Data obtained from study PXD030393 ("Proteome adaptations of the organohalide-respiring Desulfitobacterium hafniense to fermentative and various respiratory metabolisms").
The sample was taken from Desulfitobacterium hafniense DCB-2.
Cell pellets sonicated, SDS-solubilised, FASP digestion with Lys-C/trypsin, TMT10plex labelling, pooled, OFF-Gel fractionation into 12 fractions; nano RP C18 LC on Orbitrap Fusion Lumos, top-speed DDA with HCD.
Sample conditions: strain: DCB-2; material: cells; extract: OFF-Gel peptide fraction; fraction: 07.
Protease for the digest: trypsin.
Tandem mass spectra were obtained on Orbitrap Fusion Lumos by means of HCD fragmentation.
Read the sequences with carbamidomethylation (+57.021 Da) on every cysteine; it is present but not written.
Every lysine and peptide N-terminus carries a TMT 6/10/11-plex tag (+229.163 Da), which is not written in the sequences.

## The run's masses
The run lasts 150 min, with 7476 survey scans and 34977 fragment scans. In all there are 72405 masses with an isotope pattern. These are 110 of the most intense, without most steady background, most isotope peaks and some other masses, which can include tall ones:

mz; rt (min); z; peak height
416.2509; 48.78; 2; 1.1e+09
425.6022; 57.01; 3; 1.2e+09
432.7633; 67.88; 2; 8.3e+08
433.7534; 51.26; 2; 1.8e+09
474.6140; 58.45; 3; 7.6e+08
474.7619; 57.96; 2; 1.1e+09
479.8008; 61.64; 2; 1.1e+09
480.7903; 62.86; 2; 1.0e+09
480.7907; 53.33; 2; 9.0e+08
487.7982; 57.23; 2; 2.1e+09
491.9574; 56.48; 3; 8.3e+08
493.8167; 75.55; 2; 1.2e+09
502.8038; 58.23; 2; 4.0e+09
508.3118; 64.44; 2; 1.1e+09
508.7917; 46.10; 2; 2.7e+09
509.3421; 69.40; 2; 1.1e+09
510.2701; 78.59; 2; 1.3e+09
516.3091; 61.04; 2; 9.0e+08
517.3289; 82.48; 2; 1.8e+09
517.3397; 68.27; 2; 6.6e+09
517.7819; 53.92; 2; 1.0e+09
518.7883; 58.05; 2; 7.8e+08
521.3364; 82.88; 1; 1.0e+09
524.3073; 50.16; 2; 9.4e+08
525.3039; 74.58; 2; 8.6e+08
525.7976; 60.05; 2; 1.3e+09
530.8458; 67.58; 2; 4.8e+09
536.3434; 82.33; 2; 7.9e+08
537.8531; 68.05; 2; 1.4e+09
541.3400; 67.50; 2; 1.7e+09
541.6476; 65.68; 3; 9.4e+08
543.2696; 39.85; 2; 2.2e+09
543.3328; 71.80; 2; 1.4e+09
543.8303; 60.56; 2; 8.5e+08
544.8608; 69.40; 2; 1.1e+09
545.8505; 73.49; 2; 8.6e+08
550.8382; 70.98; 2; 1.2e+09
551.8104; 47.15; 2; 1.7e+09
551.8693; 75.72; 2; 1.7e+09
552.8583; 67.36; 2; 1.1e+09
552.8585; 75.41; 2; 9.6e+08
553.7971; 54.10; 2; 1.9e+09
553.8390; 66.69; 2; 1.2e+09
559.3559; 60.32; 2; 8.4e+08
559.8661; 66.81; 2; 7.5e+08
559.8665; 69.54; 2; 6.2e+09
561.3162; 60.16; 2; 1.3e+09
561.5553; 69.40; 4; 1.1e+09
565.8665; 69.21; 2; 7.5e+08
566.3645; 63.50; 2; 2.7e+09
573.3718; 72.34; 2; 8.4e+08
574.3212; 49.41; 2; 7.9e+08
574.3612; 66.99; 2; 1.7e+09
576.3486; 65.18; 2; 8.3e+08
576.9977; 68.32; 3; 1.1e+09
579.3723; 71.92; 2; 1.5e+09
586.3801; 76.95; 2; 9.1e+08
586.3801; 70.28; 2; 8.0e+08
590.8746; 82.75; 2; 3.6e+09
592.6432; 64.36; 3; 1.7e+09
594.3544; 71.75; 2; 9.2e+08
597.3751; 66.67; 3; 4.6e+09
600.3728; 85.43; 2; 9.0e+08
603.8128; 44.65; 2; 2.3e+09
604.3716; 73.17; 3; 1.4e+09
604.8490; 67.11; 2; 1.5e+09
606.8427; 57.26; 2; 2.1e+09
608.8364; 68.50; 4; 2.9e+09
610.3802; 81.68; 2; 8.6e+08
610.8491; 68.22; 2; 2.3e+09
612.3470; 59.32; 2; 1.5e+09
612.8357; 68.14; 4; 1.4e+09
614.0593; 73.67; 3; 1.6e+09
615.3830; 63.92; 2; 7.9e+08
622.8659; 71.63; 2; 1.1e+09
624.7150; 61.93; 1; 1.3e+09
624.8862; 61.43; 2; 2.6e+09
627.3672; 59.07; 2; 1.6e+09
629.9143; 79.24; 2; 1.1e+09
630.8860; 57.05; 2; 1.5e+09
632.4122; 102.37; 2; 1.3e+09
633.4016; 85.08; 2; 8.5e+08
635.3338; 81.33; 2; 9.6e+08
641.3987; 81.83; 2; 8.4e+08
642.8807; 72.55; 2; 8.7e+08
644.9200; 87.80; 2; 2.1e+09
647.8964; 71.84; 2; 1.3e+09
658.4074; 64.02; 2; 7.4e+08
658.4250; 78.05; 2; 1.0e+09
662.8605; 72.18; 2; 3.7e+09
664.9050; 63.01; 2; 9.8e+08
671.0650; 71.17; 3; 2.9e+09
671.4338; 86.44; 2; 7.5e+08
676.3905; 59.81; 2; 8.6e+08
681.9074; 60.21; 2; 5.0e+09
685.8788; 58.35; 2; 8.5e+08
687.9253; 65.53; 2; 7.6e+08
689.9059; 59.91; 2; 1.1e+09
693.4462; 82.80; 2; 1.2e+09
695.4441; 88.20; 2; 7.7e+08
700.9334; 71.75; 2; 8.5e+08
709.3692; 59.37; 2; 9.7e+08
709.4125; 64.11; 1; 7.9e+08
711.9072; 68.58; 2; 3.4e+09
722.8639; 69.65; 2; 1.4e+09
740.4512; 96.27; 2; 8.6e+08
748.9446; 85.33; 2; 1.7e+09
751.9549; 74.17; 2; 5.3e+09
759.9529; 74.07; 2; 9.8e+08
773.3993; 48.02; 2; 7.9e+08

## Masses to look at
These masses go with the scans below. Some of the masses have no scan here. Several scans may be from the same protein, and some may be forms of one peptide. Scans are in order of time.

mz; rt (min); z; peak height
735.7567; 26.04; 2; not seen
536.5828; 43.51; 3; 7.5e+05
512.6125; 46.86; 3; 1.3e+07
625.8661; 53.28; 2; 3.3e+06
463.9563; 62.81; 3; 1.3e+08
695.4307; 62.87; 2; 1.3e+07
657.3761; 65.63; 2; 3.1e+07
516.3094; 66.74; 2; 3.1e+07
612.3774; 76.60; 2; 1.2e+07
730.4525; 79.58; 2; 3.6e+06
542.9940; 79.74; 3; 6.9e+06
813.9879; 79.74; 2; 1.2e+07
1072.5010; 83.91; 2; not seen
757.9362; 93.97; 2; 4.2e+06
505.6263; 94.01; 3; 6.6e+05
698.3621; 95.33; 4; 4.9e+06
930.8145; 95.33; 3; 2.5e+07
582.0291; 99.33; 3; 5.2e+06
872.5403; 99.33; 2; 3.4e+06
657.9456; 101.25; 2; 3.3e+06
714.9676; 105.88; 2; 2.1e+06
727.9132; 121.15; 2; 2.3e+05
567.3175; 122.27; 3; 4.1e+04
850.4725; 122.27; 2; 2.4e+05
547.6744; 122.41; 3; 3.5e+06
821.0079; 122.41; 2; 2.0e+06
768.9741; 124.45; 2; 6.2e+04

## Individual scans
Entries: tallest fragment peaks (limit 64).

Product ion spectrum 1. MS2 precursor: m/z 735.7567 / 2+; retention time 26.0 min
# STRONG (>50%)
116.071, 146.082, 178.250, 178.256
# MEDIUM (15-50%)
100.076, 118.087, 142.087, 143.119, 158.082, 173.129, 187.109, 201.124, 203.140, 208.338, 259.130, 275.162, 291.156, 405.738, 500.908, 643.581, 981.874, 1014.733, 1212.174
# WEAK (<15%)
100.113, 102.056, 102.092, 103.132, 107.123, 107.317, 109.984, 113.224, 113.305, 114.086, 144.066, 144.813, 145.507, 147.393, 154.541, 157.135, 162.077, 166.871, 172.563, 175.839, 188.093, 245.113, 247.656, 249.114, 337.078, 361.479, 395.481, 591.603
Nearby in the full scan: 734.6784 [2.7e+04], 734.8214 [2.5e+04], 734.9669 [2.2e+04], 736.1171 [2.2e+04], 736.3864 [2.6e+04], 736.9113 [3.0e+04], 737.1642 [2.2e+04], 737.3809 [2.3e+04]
Proposed sequence: unassigned

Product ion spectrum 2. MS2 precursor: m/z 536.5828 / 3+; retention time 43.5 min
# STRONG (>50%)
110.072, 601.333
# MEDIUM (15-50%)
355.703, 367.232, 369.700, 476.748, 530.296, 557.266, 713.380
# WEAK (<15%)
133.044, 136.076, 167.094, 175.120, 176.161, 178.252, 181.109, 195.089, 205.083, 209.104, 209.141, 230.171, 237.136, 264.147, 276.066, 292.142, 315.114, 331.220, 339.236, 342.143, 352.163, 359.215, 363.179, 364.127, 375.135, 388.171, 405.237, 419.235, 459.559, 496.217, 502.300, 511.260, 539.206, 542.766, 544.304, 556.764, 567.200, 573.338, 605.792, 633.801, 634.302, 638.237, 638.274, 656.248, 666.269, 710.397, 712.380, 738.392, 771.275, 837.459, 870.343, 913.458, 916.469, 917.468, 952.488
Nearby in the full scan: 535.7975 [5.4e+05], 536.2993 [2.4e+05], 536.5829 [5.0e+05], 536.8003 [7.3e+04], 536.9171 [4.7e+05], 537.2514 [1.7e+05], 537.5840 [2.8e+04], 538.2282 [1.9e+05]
Proposed sequence: no peptide assigned

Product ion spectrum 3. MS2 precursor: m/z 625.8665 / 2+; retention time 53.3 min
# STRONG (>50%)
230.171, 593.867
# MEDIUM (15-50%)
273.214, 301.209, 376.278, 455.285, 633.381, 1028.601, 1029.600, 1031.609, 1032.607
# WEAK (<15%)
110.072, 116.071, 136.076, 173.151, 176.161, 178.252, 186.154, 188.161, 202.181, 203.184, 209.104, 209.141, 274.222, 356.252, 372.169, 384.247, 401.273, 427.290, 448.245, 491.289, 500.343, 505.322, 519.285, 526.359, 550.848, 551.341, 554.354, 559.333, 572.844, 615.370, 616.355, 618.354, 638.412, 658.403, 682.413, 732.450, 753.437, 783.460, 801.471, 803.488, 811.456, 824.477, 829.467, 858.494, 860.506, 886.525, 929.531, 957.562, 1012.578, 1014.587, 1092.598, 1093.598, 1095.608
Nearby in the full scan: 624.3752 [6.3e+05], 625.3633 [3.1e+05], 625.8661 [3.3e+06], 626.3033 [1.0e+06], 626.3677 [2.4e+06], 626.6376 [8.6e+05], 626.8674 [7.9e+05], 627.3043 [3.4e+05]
Proposed sequence: AM(ox)AVQEK, 99%
From: Diguanylate cyclase and metal dependent phosphohydrolase (Dhaf_2264, B8FST4)
Peaks accounted for:
376.28 y1
505.32 y2
633.38 y3
732.45 y4
803.49 y5
301.21 b1
448.25 b2
519.29 b3
618.35 b4
615.37 y3-H2O
616.36 y3-NH3
886.53 y6-CH4SO
384.25 b2-CH4SO
455.29 b3-CH4SO
554.35 b4-CH4SO
682.41 b5-CH4SO
811.46 b6-CH4SO
273.21 a1
491.29 a3
593.87 p-CH4SO(2+)
230.17 whole tag

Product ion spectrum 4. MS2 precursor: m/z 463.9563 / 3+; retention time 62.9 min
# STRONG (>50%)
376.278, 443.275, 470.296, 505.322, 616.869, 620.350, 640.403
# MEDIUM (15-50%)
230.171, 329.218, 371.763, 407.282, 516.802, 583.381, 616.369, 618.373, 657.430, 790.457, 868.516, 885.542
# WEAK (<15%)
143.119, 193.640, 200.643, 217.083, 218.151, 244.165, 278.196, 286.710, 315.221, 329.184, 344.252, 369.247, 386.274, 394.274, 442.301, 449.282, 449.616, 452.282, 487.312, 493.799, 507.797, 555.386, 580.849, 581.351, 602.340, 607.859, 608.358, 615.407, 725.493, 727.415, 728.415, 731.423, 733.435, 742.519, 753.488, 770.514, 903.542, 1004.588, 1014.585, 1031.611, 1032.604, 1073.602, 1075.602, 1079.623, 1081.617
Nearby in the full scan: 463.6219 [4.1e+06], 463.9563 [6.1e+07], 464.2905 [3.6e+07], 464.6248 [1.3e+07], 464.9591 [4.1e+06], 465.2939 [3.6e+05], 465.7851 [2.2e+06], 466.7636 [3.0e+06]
Proposed sequence: RTLGIDEK, 99%
From: Transcriptional regulator, AbrB family (Dhaf_0065, B8FY29)
Peaks accounted for:
376.28 y1
505.32 y2
620.35 y3
733.44 y4
790.46 y5
903.54 y6
1004.59 y7
386.27 b1
193.64 b1(2+)
244.17 b2(2+)
657.43 b4
329.22 b4(2+)
770.51 b5
885.54 b6
443.28 b6(2+)
1014.59 b7
507.80 b7(2+)
487.31 y2-H2O
602.34 y3-H2O
470.30 b2-NH3
583.38 b3-NH3
640.40 b4-NH3
753.49 b5-NH3
868.52 b6-NH3
742.52 a5
230.17 whole tag

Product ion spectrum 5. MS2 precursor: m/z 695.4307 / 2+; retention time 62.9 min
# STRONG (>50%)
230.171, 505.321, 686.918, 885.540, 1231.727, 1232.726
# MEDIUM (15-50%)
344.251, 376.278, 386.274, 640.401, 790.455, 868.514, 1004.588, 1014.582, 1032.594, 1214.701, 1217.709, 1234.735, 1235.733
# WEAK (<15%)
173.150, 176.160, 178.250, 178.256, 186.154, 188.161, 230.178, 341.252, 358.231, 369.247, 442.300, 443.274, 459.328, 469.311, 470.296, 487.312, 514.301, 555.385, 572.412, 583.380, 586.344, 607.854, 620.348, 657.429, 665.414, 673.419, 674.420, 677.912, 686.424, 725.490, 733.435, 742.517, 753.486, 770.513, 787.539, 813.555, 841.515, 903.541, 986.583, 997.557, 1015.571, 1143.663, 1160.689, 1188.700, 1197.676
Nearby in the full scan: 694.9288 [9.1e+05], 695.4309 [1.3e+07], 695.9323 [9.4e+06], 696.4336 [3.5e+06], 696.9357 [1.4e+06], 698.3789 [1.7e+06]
Same neutral mass as scan 4, at another charge and at about the same time. Recurring here: scan 4's b7, y1, y2, y3, y4, y5, y6 and y7.
Proposed sequence: RTLGIDEK, 99%
From: Transcriptional regulator, AbrB family (Dhaf_0065, B8FY29)
Peaks accounted for:
376.28 y1
505.32 y2
620.35 y3
733.44 y4
790.46 y5
903.54 y6
1004.59 y7
386.27 b1
657.43 b4
770.51 b5
885.54 b6
443.27 b6(2+)
1014.58 b7
487.31 y2-H2O
986.58 y7-H2O
469.31 b2-H2O
470.30 b2-NH3
583.38 b3-NH3
640.40 b4-NH3
753.49 b5-NH3
868.51 b6-NH3
997.56 b7-NH3
459.33 a2
572.41 a3
742.52 a5
686.42 p-H2O(2+)
686.92 p-NH3(2+)
230.17 whole tag

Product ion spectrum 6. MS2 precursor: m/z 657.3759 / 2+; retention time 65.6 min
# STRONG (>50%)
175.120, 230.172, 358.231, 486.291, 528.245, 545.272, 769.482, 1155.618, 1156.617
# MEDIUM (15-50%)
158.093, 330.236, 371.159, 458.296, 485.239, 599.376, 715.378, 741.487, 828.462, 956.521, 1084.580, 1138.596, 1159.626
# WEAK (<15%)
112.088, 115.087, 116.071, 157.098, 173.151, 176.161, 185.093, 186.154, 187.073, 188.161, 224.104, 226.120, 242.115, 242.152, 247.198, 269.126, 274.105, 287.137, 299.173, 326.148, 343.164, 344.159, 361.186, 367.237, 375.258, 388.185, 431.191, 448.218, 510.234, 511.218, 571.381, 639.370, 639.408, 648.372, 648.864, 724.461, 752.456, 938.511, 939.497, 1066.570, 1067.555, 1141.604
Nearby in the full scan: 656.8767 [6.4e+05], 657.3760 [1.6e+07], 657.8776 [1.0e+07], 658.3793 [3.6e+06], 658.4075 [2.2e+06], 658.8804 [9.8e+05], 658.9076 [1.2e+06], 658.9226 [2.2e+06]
Proposed sequence: QQLGIPSGER, 99%
From: CMP/dCMP deaminase zinc-binding (Dhaf_4824, B8FZ67)
Peaks accounted for:
175.12 y1
361.19 y3
448.22 y4
545.27 y5
715.38 y7
828.46 y8
956.52 y9
358.23 b1
486.29 b2
599.38 b3
769.48 b5
158.09 y1-NH3
287.14 y2-NH3
344.16 y3-NH3
431.19 y4-NH3
528.25 y5-NH3
938.51 y9-H2O
939.50 y9-NH3
639.37 b4-NH3
752.46 b5-NH3
330.24 a1
458.30 a2
571.38 a3
741.49 a5
648.37 p-H2O(2+)
648.86 p-NH3(2+)
157.10 int(PS-CO)
185.09 int(PS)
187.07 int(GE)
224.10 int(PSG-H2O)
242.12 int(PSG)
242.15 int(QL)
274.11 int(SGE)
299.17 int(QLG)
371.16 int(PSGE)
112.09 Imm-R-NH3
230.17 whole tag

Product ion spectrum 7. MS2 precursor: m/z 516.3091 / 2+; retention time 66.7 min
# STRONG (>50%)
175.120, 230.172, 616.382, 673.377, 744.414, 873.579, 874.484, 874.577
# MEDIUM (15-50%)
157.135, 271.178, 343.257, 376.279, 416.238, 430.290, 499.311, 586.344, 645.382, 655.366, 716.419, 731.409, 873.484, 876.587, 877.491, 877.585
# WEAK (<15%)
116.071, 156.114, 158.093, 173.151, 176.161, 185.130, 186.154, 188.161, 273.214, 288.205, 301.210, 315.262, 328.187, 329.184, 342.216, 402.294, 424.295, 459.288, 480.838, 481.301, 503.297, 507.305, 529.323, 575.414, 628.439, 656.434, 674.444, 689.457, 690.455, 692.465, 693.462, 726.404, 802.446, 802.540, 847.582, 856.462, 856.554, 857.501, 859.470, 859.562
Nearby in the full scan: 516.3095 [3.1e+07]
Proposed sequence: ADLGSAIR, 99%
From: Transcriptional regulator, XRE family (Dhaf_1035, B8FZM1)
Peaks accounted for:
175.12 y1
288.21 y2
503.30 y5
616.38 y6
731.41 y7
301.21 b1
416.24 b2
529.32 b3
586.34 b4
673.38 b5
744.41 b6
857.50 b7
158.09 y1-NH3
271.18 y2-NH3
342.22 y3-NH3
655.37 b5-H2O
726.40 b6-H2O
273.21 a1
645.38 a5
716.42 a6
507.31 p-H2O(2+)
329.18 int(LGSA)
230.17 whole tag

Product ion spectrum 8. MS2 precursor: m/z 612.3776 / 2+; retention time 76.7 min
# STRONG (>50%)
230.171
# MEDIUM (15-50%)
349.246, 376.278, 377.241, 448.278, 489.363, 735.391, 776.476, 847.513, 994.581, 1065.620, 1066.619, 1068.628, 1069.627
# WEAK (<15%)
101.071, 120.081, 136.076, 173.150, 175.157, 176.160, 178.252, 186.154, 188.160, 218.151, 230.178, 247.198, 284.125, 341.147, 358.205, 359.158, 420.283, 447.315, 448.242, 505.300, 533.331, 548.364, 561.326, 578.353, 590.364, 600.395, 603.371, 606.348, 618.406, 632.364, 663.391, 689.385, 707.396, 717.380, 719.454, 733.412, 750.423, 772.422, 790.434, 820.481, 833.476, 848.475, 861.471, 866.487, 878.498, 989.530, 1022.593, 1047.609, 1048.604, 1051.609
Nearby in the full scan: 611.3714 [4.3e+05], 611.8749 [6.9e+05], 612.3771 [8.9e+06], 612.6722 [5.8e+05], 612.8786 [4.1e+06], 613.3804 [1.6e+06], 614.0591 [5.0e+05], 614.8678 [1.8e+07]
Proposed sequence: FAGTEIK, 99%
From: D-3-phosphoglycerate dehydrogenase (Dhaf_4578, B8FWT1)
Peaks accounted for:
376.28 y1
489.36 y2
618.41 y3
719.45 y4
776.48 y5
847.51 y6
377.24 b1
448.28 b2
505.30 b3
606.35 b4
735.39 b5
848.48 b6
600.40 y3-H2O
717.38 b5-H2O
349.25 a1
420.28 a2
578.35 a4
707.40 a5
820.48 a6
603.37 p-H2O(2+)
359.16 int(AGTE)
120.08 Imm-F
230.17 whole tag

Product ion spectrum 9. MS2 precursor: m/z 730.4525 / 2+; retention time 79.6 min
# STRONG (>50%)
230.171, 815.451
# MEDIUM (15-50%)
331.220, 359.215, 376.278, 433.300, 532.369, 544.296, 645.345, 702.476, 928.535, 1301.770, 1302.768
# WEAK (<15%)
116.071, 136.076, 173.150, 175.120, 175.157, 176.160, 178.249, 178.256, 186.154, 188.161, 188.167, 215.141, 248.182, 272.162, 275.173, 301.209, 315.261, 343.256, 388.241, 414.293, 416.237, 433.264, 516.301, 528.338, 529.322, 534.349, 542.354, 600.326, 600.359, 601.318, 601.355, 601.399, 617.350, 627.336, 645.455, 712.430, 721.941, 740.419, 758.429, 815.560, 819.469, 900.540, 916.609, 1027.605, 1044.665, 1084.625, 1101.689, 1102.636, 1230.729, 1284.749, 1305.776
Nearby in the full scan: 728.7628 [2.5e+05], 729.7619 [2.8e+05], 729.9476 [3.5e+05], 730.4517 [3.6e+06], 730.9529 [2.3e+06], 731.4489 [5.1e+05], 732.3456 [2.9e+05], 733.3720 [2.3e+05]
Proposed sequence: EGQTLGIVGK, 99%
From: ABC transporter related (Dhaf_2849, B8FXF3)
Peaks accounted for:
376.28 y1
433.30 y2
532.37 y3
645.46 y4
702.48 y5
815.56 y6
916.61 y7
1044.67 y8
1101.69 y9
359.22 b1
416.24 b2
544.30 b3
645.35 b4
758.43 b5
815.45 b6
928.54 b7
1027.61 b8
1084.63 b9
627.34 b4-H2O
740.42 b5-H2O
331.22 a1
388.24 a2
516.30 a3
617.35 a4
900.54 a7
721.94 p-NH3(2+)
215.14 int(TL)
272.16 int(TLG)
230.17 whole tag

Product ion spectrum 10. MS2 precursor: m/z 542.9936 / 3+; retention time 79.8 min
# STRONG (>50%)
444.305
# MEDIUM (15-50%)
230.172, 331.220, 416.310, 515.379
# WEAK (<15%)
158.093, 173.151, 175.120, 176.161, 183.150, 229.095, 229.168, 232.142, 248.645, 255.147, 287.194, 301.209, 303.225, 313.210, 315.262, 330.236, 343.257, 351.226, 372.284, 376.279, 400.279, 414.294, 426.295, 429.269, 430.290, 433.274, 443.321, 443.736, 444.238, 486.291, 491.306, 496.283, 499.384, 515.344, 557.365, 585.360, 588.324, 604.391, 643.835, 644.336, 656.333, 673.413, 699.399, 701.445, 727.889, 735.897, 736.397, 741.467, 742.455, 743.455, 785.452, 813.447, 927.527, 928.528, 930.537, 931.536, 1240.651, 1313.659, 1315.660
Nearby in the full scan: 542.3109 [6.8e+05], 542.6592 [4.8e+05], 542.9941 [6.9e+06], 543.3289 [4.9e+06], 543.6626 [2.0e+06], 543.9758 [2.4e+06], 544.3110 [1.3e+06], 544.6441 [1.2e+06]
Proposed sequence: AGAGVNNIPLDK, 99%
From: D-3-phosphoglycerate dehydrogenase (Dhaf_4578, B8FWT1)
Peaks accounted for:
376.28 y1
491.31 y2
604.39 y3
701.45 y4
351.23 y4(2+)
301.21 b1
429.27 b3
486.29 b4
585.36 b5
699.40 b6
813.45 b7
330.24 a2
557.37 a5
785.45 a7
230.17 whole tag

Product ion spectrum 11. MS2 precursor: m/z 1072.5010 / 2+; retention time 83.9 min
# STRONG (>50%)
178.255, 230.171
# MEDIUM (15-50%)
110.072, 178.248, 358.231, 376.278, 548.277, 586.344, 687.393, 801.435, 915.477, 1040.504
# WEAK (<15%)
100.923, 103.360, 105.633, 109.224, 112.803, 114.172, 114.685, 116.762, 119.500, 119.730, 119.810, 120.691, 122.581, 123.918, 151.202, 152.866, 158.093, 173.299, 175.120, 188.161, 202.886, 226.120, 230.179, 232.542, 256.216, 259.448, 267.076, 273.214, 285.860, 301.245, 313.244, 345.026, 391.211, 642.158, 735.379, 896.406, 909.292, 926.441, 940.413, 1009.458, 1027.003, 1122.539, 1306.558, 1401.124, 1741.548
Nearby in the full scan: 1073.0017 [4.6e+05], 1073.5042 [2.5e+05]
Proposed sequence: no reliable match

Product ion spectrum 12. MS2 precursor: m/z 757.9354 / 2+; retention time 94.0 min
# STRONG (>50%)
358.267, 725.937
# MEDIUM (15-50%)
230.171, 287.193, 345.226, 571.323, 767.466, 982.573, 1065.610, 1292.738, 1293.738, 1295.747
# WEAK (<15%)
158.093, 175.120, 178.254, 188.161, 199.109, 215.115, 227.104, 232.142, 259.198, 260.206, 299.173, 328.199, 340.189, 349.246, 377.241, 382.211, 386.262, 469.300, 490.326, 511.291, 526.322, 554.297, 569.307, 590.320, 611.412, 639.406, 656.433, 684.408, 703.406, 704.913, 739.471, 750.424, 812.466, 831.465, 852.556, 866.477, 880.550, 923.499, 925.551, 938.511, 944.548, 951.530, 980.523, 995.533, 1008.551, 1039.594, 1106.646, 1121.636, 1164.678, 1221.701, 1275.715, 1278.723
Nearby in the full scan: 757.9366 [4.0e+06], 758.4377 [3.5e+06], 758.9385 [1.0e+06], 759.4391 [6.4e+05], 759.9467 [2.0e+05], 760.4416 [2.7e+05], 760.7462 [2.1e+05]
Proposed sequence: GVM(ox)GLQIPEIGR, 99%
From: HAD-superfamily hydrolase, subfamily IA, variant 1 (Dhaf_1082, B8FZR8)
Peaks accounted for:
175.12 y1
232.14 y2
345.23 y3
571.32 y5
684.41 y6
812.47 y7
925.55 y8
982.57 y9
287.19 b1
386.26 b2
590.32 b4
703.41 b5
831.47 b6
944.55 b7
158.09 y1-NH3
215.12 y2-NH3
328.20 y3-NH3
554.30 y5-NH3
1065.61 y10-CH4SO
1164.68 y11-CH4SO
469.30 b3-CH4SO
526.32 b4-CH4SO
639.41 b5-CH4SO
767.47 b6-CH4SO
880.55 b7-CH4SO
1106.65 b9-CH4SO
259.20 a1
358.27 a2
725.94 p-CH4SO(2+)
299.17 int(GLQ)
340.19 int(IPE)
230.17 whole tag

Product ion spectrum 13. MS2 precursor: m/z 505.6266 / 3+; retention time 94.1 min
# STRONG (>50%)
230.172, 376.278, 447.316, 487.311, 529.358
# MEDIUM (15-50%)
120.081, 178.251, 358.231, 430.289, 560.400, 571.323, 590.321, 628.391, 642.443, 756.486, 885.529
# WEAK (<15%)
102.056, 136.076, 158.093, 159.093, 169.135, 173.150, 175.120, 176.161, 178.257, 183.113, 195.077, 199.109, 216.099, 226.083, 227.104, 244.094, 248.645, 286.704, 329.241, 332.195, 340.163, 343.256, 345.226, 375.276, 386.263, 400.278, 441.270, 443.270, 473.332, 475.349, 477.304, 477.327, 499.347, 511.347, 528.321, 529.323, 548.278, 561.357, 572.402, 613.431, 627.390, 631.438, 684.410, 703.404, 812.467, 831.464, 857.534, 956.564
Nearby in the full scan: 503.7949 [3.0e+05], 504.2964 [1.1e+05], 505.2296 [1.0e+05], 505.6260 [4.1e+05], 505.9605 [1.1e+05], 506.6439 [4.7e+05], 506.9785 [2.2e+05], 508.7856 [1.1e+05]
Same neutral mass as scan 12, in a different charge state and at about the same time. Recurring here: that scan's b4, b5, b6, y1, y3, y5, y6 and y7.
Proposed sequence: GVM(ox)GLQIPEIGR, 90%
From: HAD-superfamily hydrolase, subfamily IA, variant 1 (Dhaf_1082, B8FZR8)
Peaks accounted for:
175.12 y1
345.23 y3
571.32 y5
684.41 y6
812.47 y7
386.26 b2
590.32 b4
703.40 b5
831.46 b6
158.09 y1-NH3
102.06 Imm-E
230.17 whole tag

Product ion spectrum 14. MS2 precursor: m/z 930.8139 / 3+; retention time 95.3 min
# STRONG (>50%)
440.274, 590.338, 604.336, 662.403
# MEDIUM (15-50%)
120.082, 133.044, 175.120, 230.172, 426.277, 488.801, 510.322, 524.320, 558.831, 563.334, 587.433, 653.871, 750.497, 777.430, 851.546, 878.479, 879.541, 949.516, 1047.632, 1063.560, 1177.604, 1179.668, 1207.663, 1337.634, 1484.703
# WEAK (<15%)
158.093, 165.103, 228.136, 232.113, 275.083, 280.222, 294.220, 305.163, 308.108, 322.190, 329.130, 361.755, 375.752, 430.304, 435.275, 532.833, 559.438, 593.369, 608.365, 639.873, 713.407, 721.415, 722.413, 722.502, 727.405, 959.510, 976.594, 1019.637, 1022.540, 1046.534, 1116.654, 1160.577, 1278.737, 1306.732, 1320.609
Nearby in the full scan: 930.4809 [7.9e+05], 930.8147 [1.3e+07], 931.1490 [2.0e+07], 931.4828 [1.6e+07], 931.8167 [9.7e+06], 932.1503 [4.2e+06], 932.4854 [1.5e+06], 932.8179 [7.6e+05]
Proposed sequence: KYEPACVFCNNATDVQIFR, 99%
From: Transcriptional regulator, AbrB family (Dhaf_0065, B8FY29)
Peaks accounted for:
175.12 y1
322.19 y2
435.28 y3
563.33 y4
662.40 y5
777.43 y6
878.48 y7
949.52 y8
1063.56 y9
1177.60 y10
1337.63 y11
1484.70 y12
587.43 b1
294.22 b1(2+)
750.50 b2
375.75 b2(2+)
879.54 b3
440.27 b3(2+)
976.59 b4
488.80 b4(2+)
1047.63 b5
524.32 b5(2+)
1207.66 b6
604.34 b6(2+)
1306.73 b7
653.87 b7(2+)
727.41 b8(2+)
158.09 y1-NH3
305.16 y2-NH3
1046.53 y9-NH3
1160.58 y10-NH3
1320.61 y11-NH3
559.44 a1
722.50 a2
851.55 a3
1019.64 a5
1179.67 a6
1278.74 a7
228.14 int(VQ)
275.08 int(CN)
308.11 int(FC)
329.13 int(PAC)
120.08 Imm-F
133.04 Imm-C(cam)
230.17 whole tag

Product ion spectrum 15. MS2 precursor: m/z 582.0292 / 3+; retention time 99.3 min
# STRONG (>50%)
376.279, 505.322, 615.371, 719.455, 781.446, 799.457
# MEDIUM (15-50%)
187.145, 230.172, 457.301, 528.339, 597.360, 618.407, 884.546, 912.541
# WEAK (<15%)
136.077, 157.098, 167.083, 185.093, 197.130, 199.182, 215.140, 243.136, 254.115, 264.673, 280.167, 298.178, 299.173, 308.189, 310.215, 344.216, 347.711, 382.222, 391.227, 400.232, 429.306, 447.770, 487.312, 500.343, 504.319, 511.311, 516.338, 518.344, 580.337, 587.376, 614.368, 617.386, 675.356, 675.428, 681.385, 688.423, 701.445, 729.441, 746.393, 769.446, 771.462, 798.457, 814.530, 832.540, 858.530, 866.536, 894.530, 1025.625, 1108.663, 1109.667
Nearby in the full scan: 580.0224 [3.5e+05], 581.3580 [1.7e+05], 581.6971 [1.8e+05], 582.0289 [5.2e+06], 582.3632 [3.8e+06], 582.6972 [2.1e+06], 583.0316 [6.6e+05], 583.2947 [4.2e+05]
Proposed sequence: NLASPSLITLEK, 99%
From: Transcriptional regulator, XRE family (Dhaf_1035, B8FZM1)
Peaks accounted for:
376.28 y1
505.32 y2
618.41 y3
719.46 y4
832.54 y5
344.22 b1
457.30 b2
528.34 b3
615.37 b4
799.46 b6
912.54 b7
1025.63 b8
487.31 y2-H2O
701.45 y4-H2O
814.53 y5-H2O
511.31 b3-NH3
597.36 b4-H2O
781.45 b6-H2O
894.53 b7-H2O
1108.66 b9-H2O
429.31 a2
500.34 a3
587.38 a4
771.46 a6
884.55 a7
157.10 int(SP-CO)
167.08 int(SP-H2O)
185.09 int(SP)
187.15 int(IT-CO)
197.13 int(IT-H2O)
215.14 int(IT)
243.14 int(LE)
280.17 int(PSL-H2O)
298.18 int(PSL)
230.17 whole tag
1109.67 b9-H2O 13C

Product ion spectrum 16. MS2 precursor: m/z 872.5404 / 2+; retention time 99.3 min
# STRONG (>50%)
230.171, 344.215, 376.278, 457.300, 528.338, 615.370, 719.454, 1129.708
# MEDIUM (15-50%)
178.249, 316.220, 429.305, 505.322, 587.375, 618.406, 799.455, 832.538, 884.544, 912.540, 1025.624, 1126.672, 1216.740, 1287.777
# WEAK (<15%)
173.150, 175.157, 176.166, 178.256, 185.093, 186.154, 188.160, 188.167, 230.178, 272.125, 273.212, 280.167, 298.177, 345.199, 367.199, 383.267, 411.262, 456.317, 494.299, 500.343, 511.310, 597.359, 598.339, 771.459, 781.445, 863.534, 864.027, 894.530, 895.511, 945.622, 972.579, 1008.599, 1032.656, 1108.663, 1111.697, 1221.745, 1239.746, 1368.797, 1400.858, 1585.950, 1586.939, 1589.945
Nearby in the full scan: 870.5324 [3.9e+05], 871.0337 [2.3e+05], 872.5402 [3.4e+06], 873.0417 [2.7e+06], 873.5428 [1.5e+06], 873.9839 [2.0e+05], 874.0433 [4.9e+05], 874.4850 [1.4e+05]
Same neutral mass as scan 15, in a different charge state and at about the same time. The peaks in common include scan 15's b6, b7, b8, y1, y2, y3, y4 and y5.
Proposed sequence: NLASPSLITLEK, 99%
From: Transcriptional regulator, XRE family (Dhaf_1035, B8FZM1)
Peaks accounted for:
376.28 y1
505.32 y2
618.41 y3
719.45 y4
832.54 y5
945.62 y6
1032.66 y7
1129.71 y8
1216.74 y9
1287.78 y10
1400.86 y11
344.22 b1
457.30 b2
528.34 b3
615.37 b4
799.46 b6
912.54 b7
1025.62 b8
1126.67 b9
1239.75 b10
1368.80 b11
1111.70 y8-H2O
511.31 b3-NH3
597.36 b4-H2O
598.34 b4-NH3
781.45 b6-H2O
894.53 b7-H2O
895.51 b7-NH3
1008.60 b8-NH3
1108.66 b9-H2O
1221.75 b10-H2O
316.22 a1
429.31 a2
500.34 a3
587.38 a4
771.46 a6
884.54 a7
863.53 p-H2O(2+)
864.03 p-NH3(2+)
185.09 int(SP)
272.13 int(SPS)
280.17 int(PSL-H2O)
298.18 int(PSL)
411.26 int(PSLI)
230.17 whole tag

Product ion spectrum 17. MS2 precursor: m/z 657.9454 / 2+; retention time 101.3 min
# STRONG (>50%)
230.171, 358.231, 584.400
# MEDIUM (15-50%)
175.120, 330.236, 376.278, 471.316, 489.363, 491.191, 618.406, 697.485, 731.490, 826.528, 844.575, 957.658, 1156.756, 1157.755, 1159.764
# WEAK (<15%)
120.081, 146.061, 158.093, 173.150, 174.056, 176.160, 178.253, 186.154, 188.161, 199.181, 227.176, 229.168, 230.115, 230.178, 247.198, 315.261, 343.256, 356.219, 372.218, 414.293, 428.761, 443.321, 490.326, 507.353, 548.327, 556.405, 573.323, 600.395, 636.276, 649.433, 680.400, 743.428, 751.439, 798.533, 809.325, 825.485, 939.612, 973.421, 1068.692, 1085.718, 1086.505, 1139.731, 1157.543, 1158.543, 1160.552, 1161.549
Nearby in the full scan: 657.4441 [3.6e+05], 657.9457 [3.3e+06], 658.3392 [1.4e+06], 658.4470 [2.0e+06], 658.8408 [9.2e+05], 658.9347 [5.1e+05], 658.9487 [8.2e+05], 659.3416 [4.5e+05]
Proposed sequence: QILLELK, 99%
From: ABC transporter related (Dhaf_2849, B8FXF3)
Peaks accounted for:
376.28 y1
489.36 y2
618.41 y3
731.49 y4
844.58 y5
957.66 y6
358.23 b1
471.32 b2
584.40 b3
697.49 b4
826.53 b5
939.61 b6
600.40 y3-H2O
330.24 a1
443.32 a2
556.41 a3
798.53 a5
649.43 p-NH3(2+)
199.18 int(IL-CO)
227.18 int(IL)
356.22 int(LLE)
230.17 whole tag

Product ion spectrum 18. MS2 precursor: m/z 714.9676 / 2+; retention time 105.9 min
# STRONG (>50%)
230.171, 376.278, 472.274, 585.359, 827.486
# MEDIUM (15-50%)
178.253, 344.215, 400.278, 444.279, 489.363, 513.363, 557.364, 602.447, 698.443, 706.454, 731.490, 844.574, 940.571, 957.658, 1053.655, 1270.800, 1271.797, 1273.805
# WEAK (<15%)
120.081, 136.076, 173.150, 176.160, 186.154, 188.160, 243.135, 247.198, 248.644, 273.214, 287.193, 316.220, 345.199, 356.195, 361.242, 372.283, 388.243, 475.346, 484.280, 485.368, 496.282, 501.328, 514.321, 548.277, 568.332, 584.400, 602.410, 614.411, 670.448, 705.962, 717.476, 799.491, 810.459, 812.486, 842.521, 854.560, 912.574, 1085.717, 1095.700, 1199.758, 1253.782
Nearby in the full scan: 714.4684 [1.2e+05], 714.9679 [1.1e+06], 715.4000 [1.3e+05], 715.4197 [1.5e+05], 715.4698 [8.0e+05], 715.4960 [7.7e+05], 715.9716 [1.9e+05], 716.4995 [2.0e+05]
Proposed sequence: NQLLEILK, 99%
From: Thioredoxin domain protein (Dhaf_1217, B8G159)
Peaks accounted for:
376.28 y1
489.36 y2
602.45 y3
731.49 y4
844.57 y5
957.66 y6
1085.72 y7
344.22 b1
472.27 b2
585.36 b3
698.44 b4
827.49 b5
940.57 b6
1053.66 b7
568.33 b3-NH3
810.46 b5-NH3
316.22 a1
444.28 a2
557.36 a3
670.45 a4
799.49 a5
912.57 a6
705.96 p-H2O(2+)
706.45 p-NH3(2+)
243.14 int(LE)
484.28 int(QLLE)
230.17 whole tag

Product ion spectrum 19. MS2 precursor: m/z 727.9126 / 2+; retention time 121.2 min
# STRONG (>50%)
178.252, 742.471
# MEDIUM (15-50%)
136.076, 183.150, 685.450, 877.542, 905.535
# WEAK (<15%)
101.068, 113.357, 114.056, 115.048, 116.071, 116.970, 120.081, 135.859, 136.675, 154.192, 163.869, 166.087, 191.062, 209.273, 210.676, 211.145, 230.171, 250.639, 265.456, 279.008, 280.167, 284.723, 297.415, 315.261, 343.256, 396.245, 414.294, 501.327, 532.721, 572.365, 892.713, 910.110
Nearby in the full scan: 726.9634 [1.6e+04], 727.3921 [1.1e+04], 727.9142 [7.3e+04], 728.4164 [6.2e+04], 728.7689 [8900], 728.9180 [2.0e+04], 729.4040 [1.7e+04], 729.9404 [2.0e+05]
Proposed sequence: IASALGYPISSF, 99%
From: Transcriptional regulator, XRE family (Dhaf_1035, B8FZM1)
Peaks accounted for:
166.09 y1
343.26 b1
414.29 b2
501.33 b3
572.37 b4
685.45 b5
742.47 b6
905.54 b7
315.26 a1
877.54 a7
183.15 int(PI-CO)
211.15 int(PI)
120.08 Imm-F
136.08 Imm-Y
230.17 whole tag

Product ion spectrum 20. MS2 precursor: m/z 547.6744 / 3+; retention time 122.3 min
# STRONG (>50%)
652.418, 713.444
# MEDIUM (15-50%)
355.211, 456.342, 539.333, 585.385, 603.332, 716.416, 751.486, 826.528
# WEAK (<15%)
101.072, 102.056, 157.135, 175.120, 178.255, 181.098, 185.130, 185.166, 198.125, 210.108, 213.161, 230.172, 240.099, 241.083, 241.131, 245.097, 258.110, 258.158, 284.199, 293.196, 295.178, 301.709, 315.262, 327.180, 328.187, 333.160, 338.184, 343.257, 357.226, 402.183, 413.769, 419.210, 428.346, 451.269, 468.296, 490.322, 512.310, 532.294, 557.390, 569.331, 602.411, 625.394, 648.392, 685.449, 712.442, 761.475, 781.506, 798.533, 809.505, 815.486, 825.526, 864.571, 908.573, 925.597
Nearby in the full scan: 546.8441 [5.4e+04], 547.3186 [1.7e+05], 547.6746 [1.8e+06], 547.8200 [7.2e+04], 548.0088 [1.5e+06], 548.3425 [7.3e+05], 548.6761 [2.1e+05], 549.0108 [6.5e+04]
Proposed sequence: ILEQIVLALPM(ox)R, 99%
From: DUF177 domain-containing protein (Dhaf_3825, B8FRT1)
Peaks accounted for:
175.12 y1
419.21 y3
210.11 y3(2+)
532.29 y4
603.33 y5
716.42 y6
815.49 y7
343.26 b1
456.34 b2
585.39 b3
713.44 b4
826.53 b5
925.60 b6
258.16 y2-CH4SO
355.21 y3-CH4SO
402.18 y3-NH3
468.30 y4-CH4SO
539.33 y5-CH4SO
652.42 y6-CH4SO
751.49 y7-CH4SO
864.57 y8-CH4SO
809.51 b5-NH3
908.57 b6-NH3
315.26 a1
428.35 a2
557.39 a3
685.45 a4
798.53 a5
157.14 int(LA-CO)
185.13 int(LA)
185.17 int(IV-CO)
213.16 int(IV)
240.10 int(EQ-H2O)
245.10 int(PM(ox))
258.11 int(EQ)
284.20 int(VLA)
101.07 Imm-Q
102.06 Imm-E
230.17 whole tag

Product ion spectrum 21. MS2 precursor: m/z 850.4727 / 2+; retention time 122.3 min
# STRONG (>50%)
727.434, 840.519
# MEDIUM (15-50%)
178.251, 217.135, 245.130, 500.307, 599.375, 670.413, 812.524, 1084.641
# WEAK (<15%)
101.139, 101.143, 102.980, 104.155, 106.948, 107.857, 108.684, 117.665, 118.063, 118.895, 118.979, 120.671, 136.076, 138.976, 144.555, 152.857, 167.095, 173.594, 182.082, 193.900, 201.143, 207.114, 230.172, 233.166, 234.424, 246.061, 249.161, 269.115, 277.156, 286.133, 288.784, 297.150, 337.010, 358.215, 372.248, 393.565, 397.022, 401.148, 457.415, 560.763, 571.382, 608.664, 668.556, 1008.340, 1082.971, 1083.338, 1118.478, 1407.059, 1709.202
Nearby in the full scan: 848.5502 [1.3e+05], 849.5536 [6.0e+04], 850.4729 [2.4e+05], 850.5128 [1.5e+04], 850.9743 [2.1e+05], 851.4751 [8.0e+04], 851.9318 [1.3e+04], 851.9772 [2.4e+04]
Proposed sequence: AAQVAGIPFIYASY, 99%
From: HAD-superfamily hydrolase, subfamily IA, variant 1 (Dhaf_1082, B8FZR8)
Peaks accounted for:
182.08 y1
269.12 y2
372.25 b2
500.31 b3
599.38 b4
670.41 b5
727.43 b6
840.52 b7
1084.64 b9
571.38 a4
812.52 a7
217.14 int(PF-CO)
245.13 int(PF)
249.16 int(IY-CO)
277.16 int(IY)
358.22 int(IPF)
136.08 Imm-Y
230.17 whole tag

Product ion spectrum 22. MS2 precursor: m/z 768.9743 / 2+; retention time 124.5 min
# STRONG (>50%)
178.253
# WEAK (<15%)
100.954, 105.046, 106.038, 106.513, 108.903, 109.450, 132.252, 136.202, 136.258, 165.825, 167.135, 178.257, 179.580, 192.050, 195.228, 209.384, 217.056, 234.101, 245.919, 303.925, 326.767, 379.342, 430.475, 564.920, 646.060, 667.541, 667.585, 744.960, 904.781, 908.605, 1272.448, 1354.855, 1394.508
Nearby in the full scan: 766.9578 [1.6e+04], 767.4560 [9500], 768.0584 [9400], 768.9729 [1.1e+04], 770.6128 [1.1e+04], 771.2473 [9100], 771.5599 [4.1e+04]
Proposed sequence: no reliable match

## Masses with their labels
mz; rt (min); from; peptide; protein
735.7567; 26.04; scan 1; unassigned; -
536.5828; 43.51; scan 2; unassigned; -
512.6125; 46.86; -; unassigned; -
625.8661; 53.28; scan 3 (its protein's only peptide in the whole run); AM(ox)AVQEK; Diguanylate cyclase and metal dependent phosphohydrolase (B8FST4) (rests on one peptide)
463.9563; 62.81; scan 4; RTLGIDEK; Transcriptional regulator, AbrB family (B8FY29)
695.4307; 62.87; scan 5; RTLGIDEK; Transcriptional regulator, AbrB family (B8FY29)
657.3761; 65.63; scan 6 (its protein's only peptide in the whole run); QQLGIPSGER; CMP/dCMP deaminase zinc-binding (B8FZ67) (rests on one peptide)
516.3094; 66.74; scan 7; ADLGSAIR; Transcriptional regulator, XRE family (B8FZM1)
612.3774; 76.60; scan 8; FAGTEIK; D-3-phosphoglycerate dehydrogenase (B8FWT1)
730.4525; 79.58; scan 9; EGQTLGIVGK; ABC transporter related (B8FXF3)
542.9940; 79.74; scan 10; AGAGVNNIPLDK; D-3-phosphoglycerate dehydrogenase (B8FWT1)
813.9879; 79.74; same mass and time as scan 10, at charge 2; AGAGVNNIPLDK; D-3-phosphoglycerate dehydrogenase (B8FWT1)
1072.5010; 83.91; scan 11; unassigned; -
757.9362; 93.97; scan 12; GVM(ox)GLQIPEIGR; HAD-superfamily hydrolase, subfamily IA, variant 1 (B8FZR8)
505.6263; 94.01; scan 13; GVM(ox)GLQIPEIGR; HAD-superfamily hydrolase, subfamily IA, variant 1 (B8FZR8)
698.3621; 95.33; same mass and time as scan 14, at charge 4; KYEPACVFCNNATDVQIFR; Transcriptional regulator, AbrB family (B8FY29)
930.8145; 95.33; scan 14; KYEPACVFCNNATDVQIFR; Transcriptional regulator, AbrB family (B8FY29)
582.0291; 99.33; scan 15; NLASPSLITLEK; Transcriptional regulator, XRE family (B8FZM1)
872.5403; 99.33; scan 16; NLASPSLITLEK; Transcriptional regulator, XRE family (B8FZM1)
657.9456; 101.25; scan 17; QILLELK; ABC transporter related (B8FXF3)
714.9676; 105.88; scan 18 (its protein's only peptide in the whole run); NQLLEILK; Thioredoxin domain protein (B8G159) (rests on one peptide)
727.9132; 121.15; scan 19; IASALGYPISSF; Transcriptional regulator, XRE family (B8FZM1)
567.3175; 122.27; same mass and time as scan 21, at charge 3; AAQVAGIPFIYASY; HAD-superfamily hydrolase, subfamily IA, variant 1 (B8FZR8)
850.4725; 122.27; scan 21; AAQVAGIPFIYASY; HAD-superfamily hydrolase, subfamily IA, variant 1 (B8FZR8)
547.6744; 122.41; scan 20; ILEQIVLALPM(ox)R; DUF177 domain-containing protein (B8FRT1)
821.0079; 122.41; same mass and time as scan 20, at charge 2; ILEQIVLALPM(ox)R; DUF177 domain-containing protein (B8FRT1)
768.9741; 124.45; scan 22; unassigned; -

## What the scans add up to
- Scans 4, 5 and 14: 2 peptides of Transcriptional regulator, AbrB family (Dhaf_0065, B8FY29). These scans cover residues 24-31 and 47-65 of its 89 residues.
- Scans 7, 15, 16 and 19: 3 peptides of Transcriptional regulator, XRE family (Dhaf_1035, B8FZM1). These scans cover residues 2-9 and 39-62 of its 179 residues.
- Scans 8 and 10: 2 peptides of D-3-phosphoglycerate dehydrogenase (Dhaf_4578, B8FWT1). These scans cover residues 56-67 and 128-134 of its 387 residues.
- Scans 9 and 17: 2 peptides of ABC transporter related (Dhaf_2849, B8FXF3). These scans cover residues 372-381 and 521-527 of its 595 residues.
- Scans 12, 13 and 21: 2 peptides of HAD-superfamily hydrolase, subfamily IA, variant 1 (Dhaf_1082, B8FZR8). These scans cover residues 63-74 and 189-202 of its 225 residues.